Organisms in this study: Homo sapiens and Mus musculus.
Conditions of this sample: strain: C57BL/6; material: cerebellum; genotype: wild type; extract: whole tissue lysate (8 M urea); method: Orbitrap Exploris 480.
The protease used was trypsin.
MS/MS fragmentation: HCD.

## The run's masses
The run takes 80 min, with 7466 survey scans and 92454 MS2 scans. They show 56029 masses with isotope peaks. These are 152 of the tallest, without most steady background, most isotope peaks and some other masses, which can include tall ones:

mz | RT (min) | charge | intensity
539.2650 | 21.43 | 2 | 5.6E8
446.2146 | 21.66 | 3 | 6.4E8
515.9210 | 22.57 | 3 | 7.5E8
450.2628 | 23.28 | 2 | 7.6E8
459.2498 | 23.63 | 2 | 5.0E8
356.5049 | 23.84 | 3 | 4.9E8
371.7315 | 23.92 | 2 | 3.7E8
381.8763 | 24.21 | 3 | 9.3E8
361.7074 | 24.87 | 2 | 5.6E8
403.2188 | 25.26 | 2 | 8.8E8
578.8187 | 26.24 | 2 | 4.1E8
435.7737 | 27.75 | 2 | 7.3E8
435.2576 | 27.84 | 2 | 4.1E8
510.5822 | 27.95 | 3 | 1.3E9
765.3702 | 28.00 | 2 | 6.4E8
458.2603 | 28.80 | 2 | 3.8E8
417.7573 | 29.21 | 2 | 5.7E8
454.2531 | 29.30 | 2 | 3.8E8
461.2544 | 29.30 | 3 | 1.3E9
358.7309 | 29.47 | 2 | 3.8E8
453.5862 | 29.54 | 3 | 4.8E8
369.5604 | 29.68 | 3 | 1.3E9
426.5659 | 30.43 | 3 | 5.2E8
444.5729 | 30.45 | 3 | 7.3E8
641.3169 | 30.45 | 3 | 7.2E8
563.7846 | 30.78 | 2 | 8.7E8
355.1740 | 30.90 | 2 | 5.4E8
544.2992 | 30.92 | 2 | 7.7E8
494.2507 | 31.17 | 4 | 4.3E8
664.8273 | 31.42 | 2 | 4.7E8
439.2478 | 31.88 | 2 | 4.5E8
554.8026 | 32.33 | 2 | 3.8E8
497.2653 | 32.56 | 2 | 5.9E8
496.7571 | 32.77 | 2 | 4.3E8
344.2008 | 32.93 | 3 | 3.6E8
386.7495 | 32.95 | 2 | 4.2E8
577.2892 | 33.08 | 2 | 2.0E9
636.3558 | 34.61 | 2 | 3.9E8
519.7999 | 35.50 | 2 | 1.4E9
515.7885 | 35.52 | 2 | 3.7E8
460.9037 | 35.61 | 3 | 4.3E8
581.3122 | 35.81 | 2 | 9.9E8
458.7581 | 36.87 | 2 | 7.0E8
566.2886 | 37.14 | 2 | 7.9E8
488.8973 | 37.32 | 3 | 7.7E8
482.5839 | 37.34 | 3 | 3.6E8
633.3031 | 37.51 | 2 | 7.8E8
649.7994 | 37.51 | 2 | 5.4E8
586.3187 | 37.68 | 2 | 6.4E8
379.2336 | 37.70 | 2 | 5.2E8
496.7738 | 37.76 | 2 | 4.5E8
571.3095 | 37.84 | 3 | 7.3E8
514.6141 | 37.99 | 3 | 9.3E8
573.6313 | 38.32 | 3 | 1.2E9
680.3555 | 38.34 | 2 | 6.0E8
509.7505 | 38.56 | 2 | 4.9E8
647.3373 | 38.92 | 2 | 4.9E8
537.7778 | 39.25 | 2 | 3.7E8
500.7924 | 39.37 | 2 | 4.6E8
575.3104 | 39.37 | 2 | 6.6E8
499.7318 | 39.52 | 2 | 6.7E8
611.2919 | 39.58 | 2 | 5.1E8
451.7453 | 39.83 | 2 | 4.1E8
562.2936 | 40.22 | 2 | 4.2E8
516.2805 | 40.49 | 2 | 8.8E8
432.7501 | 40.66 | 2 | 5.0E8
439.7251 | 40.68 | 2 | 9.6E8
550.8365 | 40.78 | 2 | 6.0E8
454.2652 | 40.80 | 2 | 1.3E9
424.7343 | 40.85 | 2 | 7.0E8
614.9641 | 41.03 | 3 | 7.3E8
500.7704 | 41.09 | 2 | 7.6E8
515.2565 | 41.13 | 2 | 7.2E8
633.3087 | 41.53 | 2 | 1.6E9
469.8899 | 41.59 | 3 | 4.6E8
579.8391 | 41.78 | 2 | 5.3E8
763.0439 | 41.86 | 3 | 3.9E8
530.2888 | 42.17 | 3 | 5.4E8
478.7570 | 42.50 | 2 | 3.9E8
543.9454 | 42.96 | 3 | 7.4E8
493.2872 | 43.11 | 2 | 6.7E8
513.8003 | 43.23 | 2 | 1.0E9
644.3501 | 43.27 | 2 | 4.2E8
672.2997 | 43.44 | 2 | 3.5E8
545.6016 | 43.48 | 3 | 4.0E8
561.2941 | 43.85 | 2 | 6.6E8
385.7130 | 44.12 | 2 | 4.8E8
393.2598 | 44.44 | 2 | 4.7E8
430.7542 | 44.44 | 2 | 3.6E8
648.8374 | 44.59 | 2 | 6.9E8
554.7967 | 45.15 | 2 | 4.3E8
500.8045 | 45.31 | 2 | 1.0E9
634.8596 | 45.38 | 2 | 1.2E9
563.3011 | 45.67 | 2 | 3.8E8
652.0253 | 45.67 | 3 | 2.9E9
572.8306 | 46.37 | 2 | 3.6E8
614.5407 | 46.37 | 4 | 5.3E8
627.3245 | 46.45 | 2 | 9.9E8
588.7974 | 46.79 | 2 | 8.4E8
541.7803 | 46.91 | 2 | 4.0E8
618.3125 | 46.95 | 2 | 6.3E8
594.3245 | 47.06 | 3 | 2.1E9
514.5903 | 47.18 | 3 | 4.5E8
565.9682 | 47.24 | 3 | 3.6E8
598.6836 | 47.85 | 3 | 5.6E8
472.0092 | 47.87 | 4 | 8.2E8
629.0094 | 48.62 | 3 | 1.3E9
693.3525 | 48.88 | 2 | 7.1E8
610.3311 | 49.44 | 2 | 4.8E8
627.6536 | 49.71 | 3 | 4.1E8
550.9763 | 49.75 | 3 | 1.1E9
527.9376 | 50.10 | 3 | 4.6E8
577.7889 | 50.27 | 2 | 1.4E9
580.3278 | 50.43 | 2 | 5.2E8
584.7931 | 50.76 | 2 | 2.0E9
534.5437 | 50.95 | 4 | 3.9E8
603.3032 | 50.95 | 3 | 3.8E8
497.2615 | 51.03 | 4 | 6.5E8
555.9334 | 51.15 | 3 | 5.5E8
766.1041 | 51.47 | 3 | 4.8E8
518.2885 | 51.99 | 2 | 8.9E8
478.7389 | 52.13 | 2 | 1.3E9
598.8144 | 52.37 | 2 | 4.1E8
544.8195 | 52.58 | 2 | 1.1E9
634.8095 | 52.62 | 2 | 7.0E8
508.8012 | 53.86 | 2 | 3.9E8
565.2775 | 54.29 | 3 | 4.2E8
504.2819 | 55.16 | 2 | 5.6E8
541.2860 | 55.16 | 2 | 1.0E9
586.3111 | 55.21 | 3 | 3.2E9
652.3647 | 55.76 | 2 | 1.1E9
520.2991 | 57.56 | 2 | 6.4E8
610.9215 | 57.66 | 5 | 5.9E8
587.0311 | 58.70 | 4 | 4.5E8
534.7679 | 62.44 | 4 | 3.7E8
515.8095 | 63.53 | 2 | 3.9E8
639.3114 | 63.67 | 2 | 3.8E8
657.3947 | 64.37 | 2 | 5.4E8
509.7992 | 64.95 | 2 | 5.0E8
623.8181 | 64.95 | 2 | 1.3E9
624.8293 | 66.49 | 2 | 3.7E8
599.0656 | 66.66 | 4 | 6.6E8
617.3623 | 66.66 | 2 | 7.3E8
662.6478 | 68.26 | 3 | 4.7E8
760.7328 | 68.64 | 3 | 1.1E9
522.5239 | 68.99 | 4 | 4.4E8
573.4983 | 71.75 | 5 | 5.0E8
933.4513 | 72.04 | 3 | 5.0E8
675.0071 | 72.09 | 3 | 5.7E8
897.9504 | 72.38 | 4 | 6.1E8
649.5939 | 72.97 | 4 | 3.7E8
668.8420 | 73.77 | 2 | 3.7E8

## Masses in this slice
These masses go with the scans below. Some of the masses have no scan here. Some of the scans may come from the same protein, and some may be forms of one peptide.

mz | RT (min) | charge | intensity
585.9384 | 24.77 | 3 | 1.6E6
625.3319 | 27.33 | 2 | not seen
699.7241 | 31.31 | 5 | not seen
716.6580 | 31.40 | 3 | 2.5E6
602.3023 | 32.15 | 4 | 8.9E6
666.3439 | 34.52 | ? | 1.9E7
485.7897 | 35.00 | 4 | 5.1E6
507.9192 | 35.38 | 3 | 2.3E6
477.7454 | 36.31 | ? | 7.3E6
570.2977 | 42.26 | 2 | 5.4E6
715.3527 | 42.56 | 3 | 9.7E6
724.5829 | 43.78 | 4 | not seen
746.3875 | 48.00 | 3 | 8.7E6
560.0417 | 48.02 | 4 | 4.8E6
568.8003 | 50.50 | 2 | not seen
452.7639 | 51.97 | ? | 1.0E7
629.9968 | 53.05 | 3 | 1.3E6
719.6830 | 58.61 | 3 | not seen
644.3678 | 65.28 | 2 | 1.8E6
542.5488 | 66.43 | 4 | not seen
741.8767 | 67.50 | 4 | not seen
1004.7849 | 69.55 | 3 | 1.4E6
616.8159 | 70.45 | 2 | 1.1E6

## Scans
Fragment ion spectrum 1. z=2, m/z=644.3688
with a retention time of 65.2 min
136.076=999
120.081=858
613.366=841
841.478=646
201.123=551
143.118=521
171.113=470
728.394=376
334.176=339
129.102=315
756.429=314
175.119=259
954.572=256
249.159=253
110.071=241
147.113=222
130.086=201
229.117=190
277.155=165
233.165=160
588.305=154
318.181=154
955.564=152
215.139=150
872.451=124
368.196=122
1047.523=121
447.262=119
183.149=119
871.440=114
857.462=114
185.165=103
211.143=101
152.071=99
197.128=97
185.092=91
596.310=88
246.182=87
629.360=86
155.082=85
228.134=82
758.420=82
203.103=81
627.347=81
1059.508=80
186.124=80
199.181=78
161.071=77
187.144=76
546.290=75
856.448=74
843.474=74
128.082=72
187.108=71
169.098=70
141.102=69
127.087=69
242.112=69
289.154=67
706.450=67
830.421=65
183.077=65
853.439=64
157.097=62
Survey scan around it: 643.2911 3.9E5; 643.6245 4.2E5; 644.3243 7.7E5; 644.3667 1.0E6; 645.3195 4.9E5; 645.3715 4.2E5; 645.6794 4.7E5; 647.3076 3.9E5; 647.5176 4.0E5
Top candidate: no reliable match

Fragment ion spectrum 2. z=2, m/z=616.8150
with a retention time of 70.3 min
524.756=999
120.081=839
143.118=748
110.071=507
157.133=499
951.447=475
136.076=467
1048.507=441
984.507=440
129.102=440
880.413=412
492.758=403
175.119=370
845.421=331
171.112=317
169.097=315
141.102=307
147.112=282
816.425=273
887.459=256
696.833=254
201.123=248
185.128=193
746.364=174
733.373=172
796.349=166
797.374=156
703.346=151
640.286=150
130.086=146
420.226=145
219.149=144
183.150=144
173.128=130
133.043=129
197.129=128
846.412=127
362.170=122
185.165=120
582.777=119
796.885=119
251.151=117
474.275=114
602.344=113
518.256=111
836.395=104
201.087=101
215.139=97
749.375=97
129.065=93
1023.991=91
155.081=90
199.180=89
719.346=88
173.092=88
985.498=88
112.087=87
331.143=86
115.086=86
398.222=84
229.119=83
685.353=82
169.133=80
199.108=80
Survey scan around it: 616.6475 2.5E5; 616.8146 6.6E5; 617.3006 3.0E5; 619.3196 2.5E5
Top candidate: ALPAMM[Oxidation]QWIR - likely; alternatively ALPAM[Oxidation]MQWIR - long shot
Positional isomers that this scan does not fully resolve.
Protein: PI-PLC X domain-containing protein 3 (Plcxd3, Q8BLJ3)
Fragment annotation under the best match: 112.09 -> immonium R-NH3, 157.13 -> a2, 175.12 -> y1, 185.13 -> b2, 492.76 -> y8-CH4SO(2+), 524.76 -> y8(2+), 602.34 -> y4, 749.38 -> y5, 880.41 -> y6, 887.46 -> y7-CH4SO, 951.45 -> y7, 984.51 -> y8-CH4SO, 1048.51 -> y8

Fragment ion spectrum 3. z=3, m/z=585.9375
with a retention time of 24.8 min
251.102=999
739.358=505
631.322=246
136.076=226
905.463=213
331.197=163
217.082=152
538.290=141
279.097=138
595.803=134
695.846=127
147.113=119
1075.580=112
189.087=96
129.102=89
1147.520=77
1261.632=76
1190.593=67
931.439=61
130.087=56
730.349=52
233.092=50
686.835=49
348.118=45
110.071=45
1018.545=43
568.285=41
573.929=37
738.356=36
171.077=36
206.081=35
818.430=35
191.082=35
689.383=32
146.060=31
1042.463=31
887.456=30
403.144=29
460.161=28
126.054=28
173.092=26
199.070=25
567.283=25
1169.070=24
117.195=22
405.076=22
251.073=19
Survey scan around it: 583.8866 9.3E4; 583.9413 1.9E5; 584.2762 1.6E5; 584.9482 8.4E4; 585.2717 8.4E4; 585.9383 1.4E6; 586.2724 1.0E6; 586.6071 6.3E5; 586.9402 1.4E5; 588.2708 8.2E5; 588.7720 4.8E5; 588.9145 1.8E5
Top candidate: DYSEADGLSERTTPSK - near certain
Protein: Band 4.1-like protein 1 (Epb41l1, Q9Z2H5)
Fragment annotation: 129.10 -> y1-H2O, 130.09 -> y1-NH3, 136.08 -> immonium Y, 147.11 -> y1, 189.09 -> int. SE-CO, 199.07 -> int. SE-H2O, 217.08 -> int. SE, 251.10 -> a2, 279.10 -> b2, 331.20 -> y3, 348.12 -> b3-H2O, 403.14 -> int. SEAD, 538.29 -> y10(2+), 595.80 -> y11(2+), 631.32 -> y12(2+), 686.84 -> y13-H2O(2+), 689.38 -> y6, 695.85 -> y13(2+), 730.35 -> y14-H2O(2+), 739.36 -> y14(2+), 818.43 -> y7, 887.46 -> y8-H2O, 905.46 -> y8, 1018.55 -> y9, 1075.58 -> y10, 1190.59 -> y11, 1261.63 -> y12

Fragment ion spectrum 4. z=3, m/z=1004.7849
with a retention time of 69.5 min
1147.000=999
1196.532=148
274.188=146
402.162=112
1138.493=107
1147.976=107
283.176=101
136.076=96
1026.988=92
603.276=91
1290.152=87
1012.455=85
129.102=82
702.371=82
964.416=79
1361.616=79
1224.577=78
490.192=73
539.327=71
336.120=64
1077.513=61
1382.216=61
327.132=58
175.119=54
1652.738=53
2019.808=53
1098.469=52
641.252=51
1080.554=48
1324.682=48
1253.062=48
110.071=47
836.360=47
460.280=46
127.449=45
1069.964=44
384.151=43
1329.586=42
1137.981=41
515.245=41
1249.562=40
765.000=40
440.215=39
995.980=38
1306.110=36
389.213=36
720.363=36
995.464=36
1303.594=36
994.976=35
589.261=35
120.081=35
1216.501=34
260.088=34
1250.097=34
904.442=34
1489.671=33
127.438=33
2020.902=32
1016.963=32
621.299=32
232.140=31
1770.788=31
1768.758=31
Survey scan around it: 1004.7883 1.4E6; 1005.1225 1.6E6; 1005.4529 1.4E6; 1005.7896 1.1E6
Top candidate: YDGATIVPGDQGADYQHFIQQCTDDVR - near certain
Protein: Coactosin-like protein (Cotl1, Q9CQI6)
Fragment annotation: 110.07 -> immonium H, 120.08 -> immonium F, 136.08 -> immonium Y, 175.12 -> y1, 274.19 -> y2, 336.12 -> b3, 389.21 -> y3, 490.19 -> b5-H2O, 603.28 -> b6-H2O, 621.30 -> b6, 720.36 -> b7, 836.36 -> y7, 964.42 -> y8, 1012.46 -> y17(2+), 1069.96 -> y18(2+), 1077.51 -> y9, 1098.47 -> y19(2+), 1137.98 -> y20-H2O(2+), 1138.49 -> y20-NH3(2+), 1147.00 -> y20(2+), 1196.53 -> y21(2+), 1224.58 -> y10, 1253.06 -> y22(2+), 1303.59 -> y23(2+), 1361.62 -> y11, 1489.67 -> y12, 1652.74 -> y13, 1770.79 -> b17-H2O

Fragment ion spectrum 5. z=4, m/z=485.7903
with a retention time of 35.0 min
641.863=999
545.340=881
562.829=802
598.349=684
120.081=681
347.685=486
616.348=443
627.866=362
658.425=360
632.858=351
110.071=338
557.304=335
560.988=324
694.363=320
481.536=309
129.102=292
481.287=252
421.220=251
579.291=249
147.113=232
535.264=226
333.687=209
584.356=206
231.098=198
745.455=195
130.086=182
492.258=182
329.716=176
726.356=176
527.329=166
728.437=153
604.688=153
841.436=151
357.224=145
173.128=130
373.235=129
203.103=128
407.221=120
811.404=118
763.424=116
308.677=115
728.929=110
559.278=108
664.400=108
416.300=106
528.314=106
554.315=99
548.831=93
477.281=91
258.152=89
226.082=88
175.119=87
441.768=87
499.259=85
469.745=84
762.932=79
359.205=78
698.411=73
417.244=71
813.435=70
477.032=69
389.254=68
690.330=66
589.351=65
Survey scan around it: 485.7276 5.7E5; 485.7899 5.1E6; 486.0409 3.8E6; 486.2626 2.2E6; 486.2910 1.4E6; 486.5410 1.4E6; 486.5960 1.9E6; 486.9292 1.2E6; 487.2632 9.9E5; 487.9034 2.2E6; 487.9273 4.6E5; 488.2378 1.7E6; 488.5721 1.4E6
Top candidate: LIETELLQLTQLELKR - very likely
Protein: E3 ubiquitin-protein ligase LRSAM1 (Lrsam1, Q80ZI6)
Fragment annotation: 175.12 -> y1, 329.72 -> y5(2+), 416.30 -> y3, 481.29 -> p-H2O(4+), 481.54 -> p-NH3(4+), 527.33 -> y4-H2O, 528.31 -> y4-NH3, 545.34 -> y4, 658.43 -> y5
Probably mixed in: SRALEHFPMLQK (3+, m/z 486.26): 147.11 -> y1, 557.30 -> b5, 616.35 -> y5, 694.36 -> b6, 841.44 -> b7

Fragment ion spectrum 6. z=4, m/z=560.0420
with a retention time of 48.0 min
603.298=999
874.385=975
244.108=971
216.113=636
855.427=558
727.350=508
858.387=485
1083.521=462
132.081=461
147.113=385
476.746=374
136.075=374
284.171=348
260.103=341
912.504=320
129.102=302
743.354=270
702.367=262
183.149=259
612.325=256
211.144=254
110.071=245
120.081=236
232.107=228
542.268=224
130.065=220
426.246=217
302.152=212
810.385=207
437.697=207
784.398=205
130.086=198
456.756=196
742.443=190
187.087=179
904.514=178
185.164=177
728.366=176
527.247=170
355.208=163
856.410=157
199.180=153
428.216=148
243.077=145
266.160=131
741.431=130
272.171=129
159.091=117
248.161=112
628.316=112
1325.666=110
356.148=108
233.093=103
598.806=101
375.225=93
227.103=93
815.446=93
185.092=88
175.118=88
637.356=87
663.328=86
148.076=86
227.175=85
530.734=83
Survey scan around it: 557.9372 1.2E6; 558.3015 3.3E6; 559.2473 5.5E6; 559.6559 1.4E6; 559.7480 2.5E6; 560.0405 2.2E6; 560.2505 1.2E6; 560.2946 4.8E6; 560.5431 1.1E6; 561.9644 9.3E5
Top candidate: LAARQEDAPMIEPLVPEETK - near certain
Protein: Band 4.1-like protein 3 (Epb41l3, Q9WV92)
Fragment annotation: 129.10 -> y1-H2O, 130.09 -> y1-NH3, 147.11 -> y1, 248.16 -> y2, 302.15 -> y5(2+), 356.15 -> int. PEE, 428.22 -> b8(2+), 456.76 -> y8(2+), 476.75 -> b9(2+), 542.27 -> b10(2+), 598.81 -> b11(2+), 603.30 -> y5, 663.33 -> b12(2+), 702.37 -> y6, 784.40 -> b7, 815.45 -> y7, 855.43 -> b8, 912.50 -> y8, 1083.52 -> b10, 1325.67 -> b12
Probably mixed in: GWM[Oxidation]DWAAHK (2+, m/z 559.25): 244.11 -> b2, 284.17 -> y2, 355.21 -> y3, 426.25 -> y4, 612.33 -> y5, 727.35 -> y6, 874.39 -> y7

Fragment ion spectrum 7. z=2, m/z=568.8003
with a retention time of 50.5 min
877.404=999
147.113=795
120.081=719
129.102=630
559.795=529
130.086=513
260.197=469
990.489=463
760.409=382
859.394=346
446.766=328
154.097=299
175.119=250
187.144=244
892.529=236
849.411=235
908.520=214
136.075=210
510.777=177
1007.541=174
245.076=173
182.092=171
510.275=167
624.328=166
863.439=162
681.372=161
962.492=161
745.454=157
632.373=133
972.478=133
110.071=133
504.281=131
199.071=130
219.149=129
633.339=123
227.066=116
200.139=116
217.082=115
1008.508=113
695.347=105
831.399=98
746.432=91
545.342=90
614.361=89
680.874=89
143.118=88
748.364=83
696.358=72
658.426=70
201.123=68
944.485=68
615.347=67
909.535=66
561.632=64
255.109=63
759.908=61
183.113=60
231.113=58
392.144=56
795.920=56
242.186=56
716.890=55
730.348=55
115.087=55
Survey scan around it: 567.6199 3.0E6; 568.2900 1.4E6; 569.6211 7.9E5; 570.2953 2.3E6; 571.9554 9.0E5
Top candidate: EDFIRSELK - near certain
Protein: Coactosin-like protein (Cotl1, Q9CQI6)
Fragment annotation: 120.08 -> immonium F, 129.10 -> y1-H2O, 130.09 -> y1-NH3, 147.11 -> y1, 217.08 -> a2, 227.07 -> b2-H2O, 242.19 -> y2-H2O, 245.08 -> b2, 260.20 -> y2, 392.14 -> b3, 446.77 -> y7(2+), 504.28 -> y8(2+), 559.80 -> p-H2O(2+), 614.36 -> y5-H2O, 615.35 -> y5-NH3, 632.37 -> y5, 730.35 -> b6-H2O, 745.45 -> y6, 748.36 -> b6, 849.41 -> a7, 859.39 -> b7-H2O, 877.40 -> b7, 892.53 -> y7, 962.49 -> a8, 972.48 -> b8-H2O, 990.49 -> b8

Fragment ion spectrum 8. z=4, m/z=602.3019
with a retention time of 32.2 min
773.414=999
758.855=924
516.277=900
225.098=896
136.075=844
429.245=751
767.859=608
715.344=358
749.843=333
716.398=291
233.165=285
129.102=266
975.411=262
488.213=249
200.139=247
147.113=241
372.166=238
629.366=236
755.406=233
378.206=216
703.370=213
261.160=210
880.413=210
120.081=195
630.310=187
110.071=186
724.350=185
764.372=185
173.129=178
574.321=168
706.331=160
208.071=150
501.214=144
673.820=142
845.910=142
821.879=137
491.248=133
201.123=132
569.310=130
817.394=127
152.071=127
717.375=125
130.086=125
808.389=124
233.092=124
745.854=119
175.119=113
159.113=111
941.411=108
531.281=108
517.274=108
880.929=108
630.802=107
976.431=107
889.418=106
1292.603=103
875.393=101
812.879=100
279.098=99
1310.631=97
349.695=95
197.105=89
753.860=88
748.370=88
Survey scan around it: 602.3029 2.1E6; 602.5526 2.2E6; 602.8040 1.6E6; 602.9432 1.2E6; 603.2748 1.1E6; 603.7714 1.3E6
Top candidate: SHFESSTVRVESTSVGSISPGGAK - near certain
Protein: Band 4.1-like protein 3 (Epb41l3, Q9WV92)
Fragment annotation: 110.07 -> immonium H, 120.08 -> immonium F, 129.10 -> y1-H2O, 130.09 -> y1-NH3, 147.11 -> y1, 197.11 -> a2, 200.14 -> y2-H2O, 201.12 -> y2-NH3, 225.10 -> b2, 349.70 -> y8-H2O(2+), 372.17 -> b3, 378.21 -> y9-H2O(2+), 429.25 -> y5, 501.21 -> b4, 516.28 -> y6, 629.37 -> y7, 630.31 -> b11(2+), 673.82 -> b12(2+), 715.34 -> b13-H2O(2+), 716.40 -> y8, 724.35 -> b13(2+), 755.41 -> y9-H2O, 758.86 -> b14-H2O(2+), 767.86 -> b14(2+), 773.41 -> y9, 808.39 -> b15-H2O(2+), 817.39 -> b15(2+), 845.91 -> b16(2+), 875.39 -> b8, 880.41 -> b17-H2O(2+), 889.42 -> b17(2+)

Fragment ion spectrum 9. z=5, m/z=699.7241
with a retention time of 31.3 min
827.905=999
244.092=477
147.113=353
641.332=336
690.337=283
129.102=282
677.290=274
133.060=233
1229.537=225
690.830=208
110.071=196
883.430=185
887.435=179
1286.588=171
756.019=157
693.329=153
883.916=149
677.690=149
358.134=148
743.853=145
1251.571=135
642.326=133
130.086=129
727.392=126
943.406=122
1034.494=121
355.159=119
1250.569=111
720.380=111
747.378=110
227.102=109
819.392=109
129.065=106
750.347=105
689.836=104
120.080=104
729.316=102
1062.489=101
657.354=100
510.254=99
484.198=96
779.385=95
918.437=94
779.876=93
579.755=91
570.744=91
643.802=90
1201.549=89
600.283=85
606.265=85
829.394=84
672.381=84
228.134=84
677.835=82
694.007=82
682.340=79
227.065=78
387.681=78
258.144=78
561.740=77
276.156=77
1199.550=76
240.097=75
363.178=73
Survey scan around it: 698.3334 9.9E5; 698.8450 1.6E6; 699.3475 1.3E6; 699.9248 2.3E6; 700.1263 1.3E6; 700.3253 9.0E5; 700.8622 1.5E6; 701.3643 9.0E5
Top candidate: EQRGEEVDQSAPEQEQPATVSHEEEQASTIR - very likely
Protein: Band 4.1-like protein 3 (Epb41l3, Q9WV92)
Fragment annotation: 110.07 -> immonium H, 240.10 -> b2-H2O, 355.16 -> int. PEQ, 570.74 -> b10-H2O(2+), 579.76 -> b10(2+), 600.28 -> b5, 606.27 -> b11-H2O(2+), 643.80 -> y11(2+), 693.33 -> y12(2+), 729.32 -> b6, 743.85 -> y13(2+), 756.02 -> y20(3+), 779.39 -> y14(2+), 819.39 -> y15-NH3(2+), 827.91 -> y15(2+), 883.43 -> y16-NH3(2+), 943.41 -> b8, 1062.49 -> y9, 1199.55 -> y10, 1229.54 -> b11, 1286.59 -> y11

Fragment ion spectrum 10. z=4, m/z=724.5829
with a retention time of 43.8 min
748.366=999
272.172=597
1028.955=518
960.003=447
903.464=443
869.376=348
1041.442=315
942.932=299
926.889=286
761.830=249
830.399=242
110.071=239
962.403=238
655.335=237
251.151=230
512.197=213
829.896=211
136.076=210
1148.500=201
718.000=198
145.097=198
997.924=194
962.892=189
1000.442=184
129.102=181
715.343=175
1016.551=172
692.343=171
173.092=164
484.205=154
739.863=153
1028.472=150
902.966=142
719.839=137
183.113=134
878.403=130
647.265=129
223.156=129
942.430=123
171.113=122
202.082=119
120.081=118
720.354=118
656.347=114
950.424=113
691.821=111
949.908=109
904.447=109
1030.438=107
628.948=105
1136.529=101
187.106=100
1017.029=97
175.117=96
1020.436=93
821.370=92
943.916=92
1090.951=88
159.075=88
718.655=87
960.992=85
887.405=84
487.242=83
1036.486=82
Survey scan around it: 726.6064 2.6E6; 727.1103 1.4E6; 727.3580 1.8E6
Top candidate: TASNIIDVSAADSQGMEQHEYMDRAR - very likely
Protein: Ragulator complex protein LAMTOR1 (Lamtor1, Q9CQ22)
Fragment annotation: 110.07 -> immonium H, 136.08 -> immonium Y, 145.10 -> a2, 173.09 -> b2, 175.12 -> y1, 761.83 -> y12(2+), 869.38 -> y14(2+), 926.89 -> y15(2+), 962.40 -> y16(2+), 997.92 -> y17(2+), 1041.44 -> y18(2+)

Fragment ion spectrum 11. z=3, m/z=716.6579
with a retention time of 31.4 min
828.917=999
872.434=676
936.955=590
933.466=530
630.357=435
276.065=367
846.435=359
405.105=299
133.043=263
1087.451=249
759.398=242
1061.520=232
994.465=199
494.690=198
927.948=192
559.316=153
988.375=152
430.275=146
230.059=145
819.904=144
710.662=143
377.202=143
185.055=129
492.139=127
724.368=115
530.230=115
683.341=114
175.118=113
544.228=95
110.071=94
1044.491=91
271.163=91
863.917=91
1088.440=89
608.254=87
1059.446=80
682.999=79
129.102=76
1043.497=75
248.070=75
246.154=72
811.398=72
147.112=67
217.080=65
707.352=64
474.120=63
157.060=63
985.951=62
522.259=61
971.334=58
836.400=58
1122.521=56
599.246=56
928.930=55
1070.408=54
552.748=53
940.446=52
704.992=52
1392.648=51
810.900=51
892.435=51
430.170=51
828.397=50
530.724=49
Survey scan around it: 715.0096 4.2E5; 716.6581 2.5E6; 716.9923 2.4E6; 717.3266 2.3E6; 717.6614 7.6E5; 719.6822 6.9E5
Top candidate: C[Carbamidomethyl]DESPNREVQSSEAEALAR - near certain
Protein: GTP-binding protein Di-Ras2 (Diras2, Q5PR73)
Fragment annotation: 133.04 -> a1, 175.12 -> y1, 217.08 -> int. ES, 246.15 -> y2, 248.07 -> a2, 271.16 -> y5-H2O(2+), 276.07 -> b2, 405.11 -> b3, 430.17 -> b7(2+), 430.28 -> y4, 492.14 -> b4, 494.69 -> b8(2+), 522.26 -> y10-H2O(2+), 544.23 -> b9(2+), 559.32 -> y5, 599.25 -> b10-H2O(2+), 608.25 -> b10(2+), 630.36 -> y6, 710.66 -> p-H2O(3+), 724.37 -> int. PNREVQ, 759.40 -> y7, 819.90 -> y15-H2O(2+), 828.92 -> y15(2+), 846.44 -> y8, 863.92 -> y16-NH3(2+), 872.43 -> y16(2+), 927.95 -> y17-H2O(2+), 933.47 -> y9, 936.96 -> y17(2+), 985.95 -> y18-NH3(2+), 988.38 -> b8, 994.47 -> y18(2+), 1043.50 -> y10-H2O, 1044.49 -> y10-NH3, 1059.45 -> a9, 1061.52 -> y10, 1070.41 -> b9-NH3, 1087.45 -> b9

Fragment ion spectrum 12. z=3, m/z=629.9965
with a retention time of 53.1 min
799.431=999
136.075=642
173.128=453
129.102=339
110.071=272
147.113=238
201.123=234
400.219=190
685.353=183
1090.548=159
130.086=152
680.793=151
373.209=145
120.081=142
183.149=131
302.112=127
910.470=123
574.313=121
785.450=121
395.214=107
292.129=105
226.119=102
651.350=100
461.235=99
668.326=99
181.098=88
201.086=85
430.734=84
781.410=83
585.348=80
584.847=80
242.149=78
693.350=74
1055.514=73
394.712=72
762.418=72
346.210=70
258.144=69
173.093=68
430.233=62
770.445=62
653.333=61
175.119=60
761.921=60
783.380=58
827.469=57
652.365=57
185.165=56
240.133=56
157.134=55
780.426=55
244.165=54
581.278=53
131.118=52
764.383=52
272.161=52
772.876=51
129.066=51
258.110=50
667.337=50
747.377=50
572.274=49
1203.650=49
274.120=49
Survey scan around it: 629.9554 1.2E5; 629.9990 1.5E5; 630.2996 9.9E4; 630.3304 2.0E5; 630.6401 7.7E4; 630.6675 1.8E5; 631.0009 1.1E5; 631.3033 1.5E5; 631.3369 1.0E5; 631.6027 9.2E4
Top candidate: SLAEGNLLYQPQLDAQK - near certain
Protein: Vacuolar protein sorting-associated protein 37B (Vps37b, Q8R0J7)
Fragment annotation: 129.10 -> y1-H2O, 130.09 -> y1-NH3, 136.08 -> immonium Y, 147.11 -> y1, 173.09 -> int. AE-CO, 173.13 -> a2, 201.09 -> int. AE, 201.12 -> b2, 226.12 -> int. QP, 242.15 -> int. QL, 244.17 -> a3, 258.11 -> int. AEG, 258.14 -> y2-NH3, 272.16 -> b3, 292.13 -> int. YQ, 346.21 -> y3, 400.22 -> y7(2+), 461.24 -> y4, 572.27 -> b6, 574.31 -> y5, 667.34 -> b7-H2O, 668.33 -> b7-NH3, 685.35 -> b7, 780.43 -> b8-H2O, 781.41 -> b8-NH3, 799.43 -> y7, 910.47 -> y8-NH3, 1090.55 -> y9, 1203.65 -> y10

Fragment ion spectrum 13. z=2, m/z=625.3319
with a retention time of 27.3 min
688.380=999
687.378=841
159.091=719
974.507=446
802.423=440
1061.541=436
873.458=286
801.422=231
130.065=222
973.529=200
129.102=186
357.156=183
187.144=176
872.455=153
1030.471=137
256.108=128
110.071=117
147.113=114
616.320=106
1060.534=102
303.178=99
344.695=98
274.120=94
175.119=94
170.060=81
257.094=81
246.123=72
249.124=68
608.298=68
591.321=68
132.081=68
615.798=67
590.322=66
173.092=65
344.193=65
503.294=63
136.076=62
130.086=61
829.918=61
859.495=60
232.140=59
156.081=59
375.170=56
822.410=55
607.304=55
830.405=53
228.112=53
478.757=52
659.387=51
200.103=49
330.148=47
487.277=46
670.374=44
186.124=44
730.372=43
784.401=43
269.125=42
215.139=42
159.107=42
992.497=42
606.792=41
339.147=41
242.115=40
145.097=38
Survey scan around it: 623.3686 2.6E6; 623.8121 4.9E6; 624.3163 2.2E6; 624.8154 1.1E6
Top candidate: EFNSLIRNEK - very likely
Protein: Plasma membrane calcium-transporting ATPase 4 (Atp2b4, Q6Q477)
Fragment annotation: 129.10 -> y1-H2O, 130.09 -> y1-NH3, 147.11 -> y1, 249.12 -> a2, 478.76 -> b8-H2O(2+), 487.28 -> y8(2+), 616.32 -> p-H2O(2+), 659.39 -> y5, 859.50 -> y7, 973.53 -> y8, 974.51 -> b8
Probably mixed in: WSTANPSTVAGR (2+, m/z 623.81): 175.12 -> y1, 232.14 -> y2, 274.12 -> b2, 303.18 -> y3, 375.17 -> b3, 503.29 -> y5, 590.32 -> y6, 687.38 -> y7, 801.42 -> y8, 872.46 -> y9, 1060.53 -> y11

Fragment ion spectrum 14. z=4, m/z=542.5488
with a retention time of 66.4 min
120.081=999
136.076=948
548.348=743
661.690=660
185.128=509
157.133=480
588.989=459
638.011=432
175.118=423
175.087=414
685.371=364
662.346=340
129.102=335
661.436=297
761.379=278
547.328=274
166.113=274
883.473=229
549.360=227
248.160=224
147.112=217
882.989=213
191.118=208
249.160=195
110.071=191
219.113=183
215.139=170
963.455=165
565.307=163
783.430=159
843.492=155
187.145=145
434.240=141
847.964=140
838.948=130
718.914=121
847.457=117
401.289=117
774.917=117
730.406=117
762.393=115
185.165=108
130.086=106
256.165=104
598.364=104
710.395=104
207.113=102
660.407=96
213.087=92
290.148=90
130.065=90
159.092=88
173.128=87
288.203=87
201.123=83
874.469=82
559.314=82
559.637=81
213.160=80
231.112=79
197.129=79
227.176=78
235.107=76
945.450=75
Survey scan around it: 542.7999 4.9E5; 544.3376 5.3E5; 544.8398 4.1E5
Top candidate: LAAFAQELGGRYFALVERR - near certain
Protein: Vacuolar protein sorting-associated protein 51 homolog (Vps51, Q3UVL4)
Fragment annotation: 120.08 -> immonium F, 136.08 -> immonium Y, 157.13 -> a2, 166.11 -> y2(2+), 175.12 -> y1, 185.13 -> b2, 185.17 -> int. LV-CO, 191.12 -> int. AF-CO, 213.16 -> int. LV, 219.11 -> int. AF, 256.17 -> b3, 290.15 -> int. AAF, 565.31 -> y14(3+), 588.99 -> y15(3+), 638.01 -> y16(3+), 661.69 -> y17(3+), 685.37 -> y18(3+), 710.40 -> y12-NH3(2+), 718.91 -> y12(2+), 774.92 -> y13-NH3(2+), 783.43 -> y13(2+), 838.95 -> y14-NH3(2+), 847.46 -> y14(2+), 847.96 -> y14(2+) iso1, 874.47 -> y15-NH3(2+), 882.99 -> y15(2+), 883.47 -> b9-H2O

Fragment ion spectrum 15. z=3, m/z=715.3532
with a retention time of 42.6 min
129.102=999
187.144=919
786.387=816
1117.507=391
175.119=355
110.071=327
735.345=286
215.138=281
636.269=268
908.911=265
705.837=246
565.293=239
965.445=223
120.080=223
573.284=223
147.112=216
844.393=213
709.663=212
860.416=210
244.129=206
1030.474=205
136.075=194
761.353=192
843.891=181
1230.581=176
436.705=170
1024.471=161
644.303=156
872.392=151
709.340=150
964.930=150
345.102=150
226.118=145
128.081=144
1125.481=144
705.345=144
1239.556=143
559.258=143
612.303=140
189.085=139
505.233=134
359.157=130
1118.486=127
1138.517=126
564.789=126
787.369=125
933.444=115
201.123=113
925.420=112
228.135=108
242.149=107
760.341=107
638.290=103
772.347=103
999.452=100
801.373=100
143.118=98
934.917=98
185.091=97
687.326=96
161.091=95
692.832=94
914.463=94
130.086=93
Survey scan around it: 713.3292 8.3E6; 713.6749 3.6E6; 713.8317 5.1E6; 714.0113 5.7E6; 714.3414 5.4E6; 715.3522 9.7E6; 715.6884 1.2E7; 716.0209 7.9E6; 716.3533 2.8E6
Top candidate: TLDKDPMLLSGTHVMEGSGR - near certain
Protein: Plasma membrane calcium-transporting ATPase 4 (Atp2b4, Q6Q477)
Fragment annotation: 110.07 -> immonium H, 175.12 -> y1, 187.14 -> a2, 201.12 -> int. LS, 215.14 -> b2, 244.13 -> int. DK, 436.71 -> y8(2+), 505.23 -> y5, 559.26 -> y11(2+), 573.28 -> b5, 636.27 -> y6, 705.35 -> b13(2+), 709.34 -> p-H2O(3+), 709.66 -> p-NH3(3+), 735.35 -> y7, 786.39 -> y15(2+), 801.37 -> b7, 843.89 -> y16(2+), 844.39 -> y16(2+) iso1, 872.39 -> y8, 914.46 -> b8, 965.45 -> y18(2+), 1030.47 -> y10, 1117.51 -> y11, 1230.58 -> y12

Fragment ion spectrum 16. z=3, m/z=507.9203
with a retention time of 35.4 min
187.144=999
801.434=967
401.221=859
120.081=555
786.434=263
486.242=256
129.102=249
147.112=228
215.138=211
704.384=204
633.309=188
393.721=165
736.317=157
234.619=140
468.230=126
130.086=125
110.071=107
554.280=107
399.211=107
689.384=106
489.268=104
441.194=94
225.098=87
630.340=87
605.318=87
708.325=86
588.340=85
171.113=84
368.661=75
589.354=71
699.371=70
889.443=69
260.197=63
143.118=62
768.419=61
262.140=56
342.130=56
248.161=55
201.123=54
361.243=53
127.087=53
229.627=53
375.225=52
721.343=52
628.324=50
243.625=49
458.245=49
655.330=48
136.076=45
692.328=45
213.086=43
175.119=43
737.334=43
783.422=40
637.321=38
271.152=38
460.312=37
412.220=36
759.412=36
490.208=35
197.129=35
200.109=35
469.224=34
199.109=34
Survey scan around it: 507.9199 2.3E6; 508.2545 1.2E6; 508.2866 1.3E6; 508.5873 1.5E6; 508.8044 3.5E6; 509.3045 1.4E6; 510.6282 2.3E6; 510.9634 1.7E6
Top candidate: RNQSFCPTVNLDK - near certain
Protein: Large ribosomal subunit protein uL15 (Rpl27a, P14115)
Fragment annotation: 120.08 -> immonium F, 129.10 -> y1-H2O, 130.09 -> y1-NH3, 147.11 -> y1, 200.11 -> b3(2+), 234.62 -> b4-H2O(2+), 243.63 -> b4(2+), 262.14 -> y2, 271.15 -> b2, 368.66 -> b6(2+), 375.23 -> y3, 393.72 -> y7(2+), 399.21 -> b3, 412.22 -> int. PTVN, 458.25 -> a4, 468.23 -> b4-H2O, 486.24 -> b4, 489.27 -> y4, 588.34 -> y5, 605.32 -> a5, 633.31 -> b5, 689.38 -> y6, 708.33 -> a6, 736.32 -> b6, 768.42 -> y7-H2O, 786.43 -> y7, 889.44 -> y8

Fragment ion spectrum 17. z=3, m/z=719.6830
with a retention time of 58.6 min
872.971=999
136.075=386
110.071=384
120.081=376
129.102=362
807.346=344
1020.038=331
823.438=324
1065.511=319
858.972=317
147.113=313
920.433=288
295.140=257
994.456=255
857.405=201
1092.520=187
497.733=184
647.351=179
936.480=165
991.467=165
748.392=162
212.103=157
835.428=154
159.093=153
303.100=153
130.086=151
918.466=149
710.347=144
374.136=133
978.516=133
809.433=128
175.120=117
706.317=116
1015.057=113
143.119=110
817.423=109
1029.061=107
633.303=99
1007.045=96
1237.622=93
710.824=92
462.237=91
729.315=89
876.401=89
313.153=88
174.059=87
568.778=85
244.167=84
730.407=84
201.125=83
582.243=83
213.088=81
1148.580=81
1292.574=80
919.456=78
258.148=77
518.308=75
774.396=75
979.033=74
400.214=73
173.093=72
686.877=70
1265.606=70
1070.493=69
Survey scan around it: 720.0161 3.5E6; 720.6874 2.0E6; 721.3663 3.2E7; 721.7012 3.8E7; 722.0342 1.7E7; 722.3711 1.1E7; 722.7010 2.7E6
Top candidate: RTFLETSTETALTN[Deamidated]EWEK - very likely
Protein: Band 4.1-like protein 3 (Epb41l3, Q9WV92)
Fragment annotation: 120.08 -> immonium F, 129.10 -> y1-H2O, 130.09 -> y1-NH3, 147.11 -> y1, 159.09 -> immonium W, 258.15 -> y2-H2O, 462.24 -> y3, 518.31 -> b4, 647.35 -> b5, 706.32 -> y5, 748.39 -> b6, 807.35 -> y6, 817.42 -> b7-H2O, 835.43 -> b7, 918.47 -> b8-H2O, 919.46 -> b8-NH3, 920.43 -> y7, 936.48 -> b8, 991.47 -> y8, 1065.51 -> b9, 1092.52 -> y9, 1148.58 -> b10-H2O, 1237.62 -> b11

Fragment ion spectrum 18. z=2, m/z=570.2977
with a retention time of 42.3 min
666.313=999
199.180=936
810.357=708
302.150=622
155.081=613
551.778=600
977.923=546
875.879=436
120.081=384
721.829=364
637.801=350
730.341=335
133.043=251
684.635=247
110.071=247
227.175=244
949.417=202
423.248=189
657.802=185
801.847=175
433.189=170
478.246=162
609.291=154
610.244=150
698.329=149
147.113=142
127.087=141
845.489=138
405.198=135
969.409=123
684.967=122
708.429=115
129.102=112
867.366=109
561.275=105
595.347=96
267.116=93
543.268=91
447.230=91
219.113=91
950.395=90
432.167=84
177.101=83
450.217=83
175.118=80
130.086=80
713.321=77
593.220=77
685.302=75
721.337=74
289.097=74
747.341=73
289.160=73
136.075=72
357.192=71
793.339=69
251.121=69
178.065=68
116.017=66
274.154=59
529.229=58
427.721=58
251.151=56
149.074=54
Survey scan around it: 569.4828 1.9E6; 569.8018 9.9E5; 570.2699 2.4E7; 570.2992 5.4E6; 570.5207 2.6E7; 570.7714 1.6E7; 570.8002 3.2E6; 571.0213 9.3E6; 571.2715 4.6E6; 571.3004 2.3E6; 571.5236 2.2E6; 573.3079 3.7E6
Top candidate: YMHLFSTIK - very likely
Protein: Ciliary neurotrophic factor receptor subunit alpha (Cntfr, O88507)
Fragment annotation: 110.07 -> immonium H, 120.08 -> immonium F, 129.10 -> y1-H2O, 130.09 -> y1-NH3, 136.08 -> immonium Y, 147.11 -> y1, 267.12 -> a2, 423.25 -> y7(2+), 432.17 -> b3, 595.35 -> y5, 708.43 -> y6, 845.49 -> y7

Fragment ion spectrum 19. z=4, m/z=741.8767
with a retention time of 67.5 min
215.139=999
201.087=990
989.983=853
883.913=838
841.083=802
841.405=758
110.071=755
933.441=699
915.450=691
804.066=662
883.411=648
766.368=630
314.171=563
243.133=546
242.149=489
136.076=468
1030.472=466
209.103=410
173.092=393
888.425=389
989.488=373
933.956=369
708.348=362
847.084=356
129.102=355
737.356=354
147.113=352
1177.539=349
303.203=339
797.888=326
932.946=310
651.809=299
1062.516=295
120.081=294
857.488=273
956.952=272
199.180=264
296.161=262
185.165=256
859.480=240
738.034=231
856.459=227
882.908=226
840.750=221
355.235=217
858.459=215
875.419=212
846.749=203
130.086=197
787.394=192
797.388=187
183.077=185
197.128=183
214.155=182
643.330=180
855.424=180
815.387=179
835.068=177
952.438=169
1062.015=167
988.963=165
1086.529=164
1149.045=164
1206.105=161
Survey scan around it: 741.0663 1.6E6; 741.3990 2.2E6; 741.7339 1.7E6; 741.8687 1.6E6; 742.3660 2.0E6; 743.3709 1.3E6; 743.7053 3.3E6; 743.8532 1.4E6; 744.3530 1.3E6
Top candidate: EALLQLSSPLHFVNTHFN[Deamidated]GAGSPQDGVK - near certain
Protein: Reticulophagy regulator 2 (Retreg2, Q6NS82)
Fragment annotation: 110.07 -> immonium H, 120.08 -> immonium F, 129.10 -> y1-H2O, 130.09 -> y1-NH3, 147.11 -> y1, 173.09 -> a2, 183.08 -> b2-H2O, 201.09 -> b2, 214.16 -> int. LQ-CO, 242.15 -> int. LQ, 296.16 -> b3-H2O, 303.20 -> y3, 314.17 -> b3, 355.24 -> int. LLQ, 643.33 -> y6, 708.35 -> y20(3+), 737.36 -> y21(3+), 766.37 -> y22(3+), 787.39 -> y8, 804.07 -> y23(3+), 841.41 -> y9-NH3, 846.75 -> y24(3+), 847.08 -> y24(3+) iso1, 888.43 -> y17(2+), 915.45 -> y10, 956.95 -> y18(2+), 1030.47 -> y11, 1062.02 -> y20(2+), 1062.52 -> y20(2+) iso1, 1149.05 -> y22(2+), 1177.54 -> y12

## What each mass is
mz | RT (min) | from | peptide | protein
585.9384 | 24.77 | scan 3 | DYSEADGLSERTTPSK | Epb41l1
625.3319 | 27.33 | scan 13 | EFNSLIRNEK | Atp2b4
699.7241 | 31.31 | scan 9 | EQRGEEVDQSAPEQEQPATVSHEEEQASTIR | Epb41l3
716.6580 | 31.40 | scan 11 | C[Carbamidomethyl]DESPNREVQSSEAEALAR | Diras2
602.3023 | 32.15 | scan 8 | SHFESSTVRVESTSVGSISPGGAK | Epb41l3
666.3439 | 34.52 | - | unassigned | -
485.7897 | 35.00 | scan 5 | LIETELLQLTQLELKR | Lrsam1
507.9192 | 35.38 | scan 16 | RNQSFCPTVNLDK | Rpl27a
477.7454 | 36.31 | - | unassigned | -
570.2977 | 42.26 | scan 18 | YMHLFSTIK | Cntfr
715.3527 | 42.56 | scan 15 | TLDKDPMLLSGTHVMEGSGR | Atp2b4
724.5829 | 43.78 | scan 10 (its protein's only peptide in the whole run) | TASNIIDVSAADSQGMEQHEYMDRAR | Lamtor1 (rests on one peptide)
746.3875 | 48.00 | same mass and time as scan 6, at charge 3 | LAARQEDAPMIEPLVPEETK | Epb41l3
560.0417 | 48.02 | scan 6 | LAARQEDAPMIEPLVPEETK | Epb41l3
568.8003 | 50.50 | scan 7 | EDFIRSELK | Cotl1
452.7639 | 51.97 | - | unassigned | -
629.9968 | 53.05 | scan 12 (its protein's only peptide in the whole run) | SLAEGNLLYQPQLDAQK | Vps37b (rests on one peptide)
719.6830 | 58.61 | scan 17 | RTFLETSTETALTN[Deamidated]EWEK | Epb41l3
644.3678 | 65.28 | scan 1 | unassigned | -
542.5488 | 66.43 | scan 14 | LAAFAQELGGRYFALVERR | Vps51
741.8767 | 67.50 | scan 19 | EALLQLSSPLHFVNTHFN[Deamidated]GAGSPQDGVK | Retreg2
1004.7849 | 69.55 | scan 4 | YDGATIVPGDQGADYQHFIQQCTDDVR | Cotl1
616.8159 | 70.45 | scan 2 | ALPAMM[Oxidation]QWIR (site uncertain) | Plcxd3

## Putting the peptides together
- Scans 4 and 7: 2 peptides of Coactosin-like protein (Cotl1, Q9CQI6). These scans cover residues 31-57 and 122-130 of its 142 residues.
- Scans 6, 8, 9 and 17: 4 peptides of Band 4.1-like protein 3 (Epb41l3, Q9WV92). These scans cover residues 579-596, 605-624, 747-777 and 786-809 of its 929 residues.
- Scans 13 and 15: 2 peptides of Plasma membrane calcium-transporting ATPase 4 (Atp2b4, Q6Q477). These scans cover residues 249-268 and 727-736 of its 1205 residues.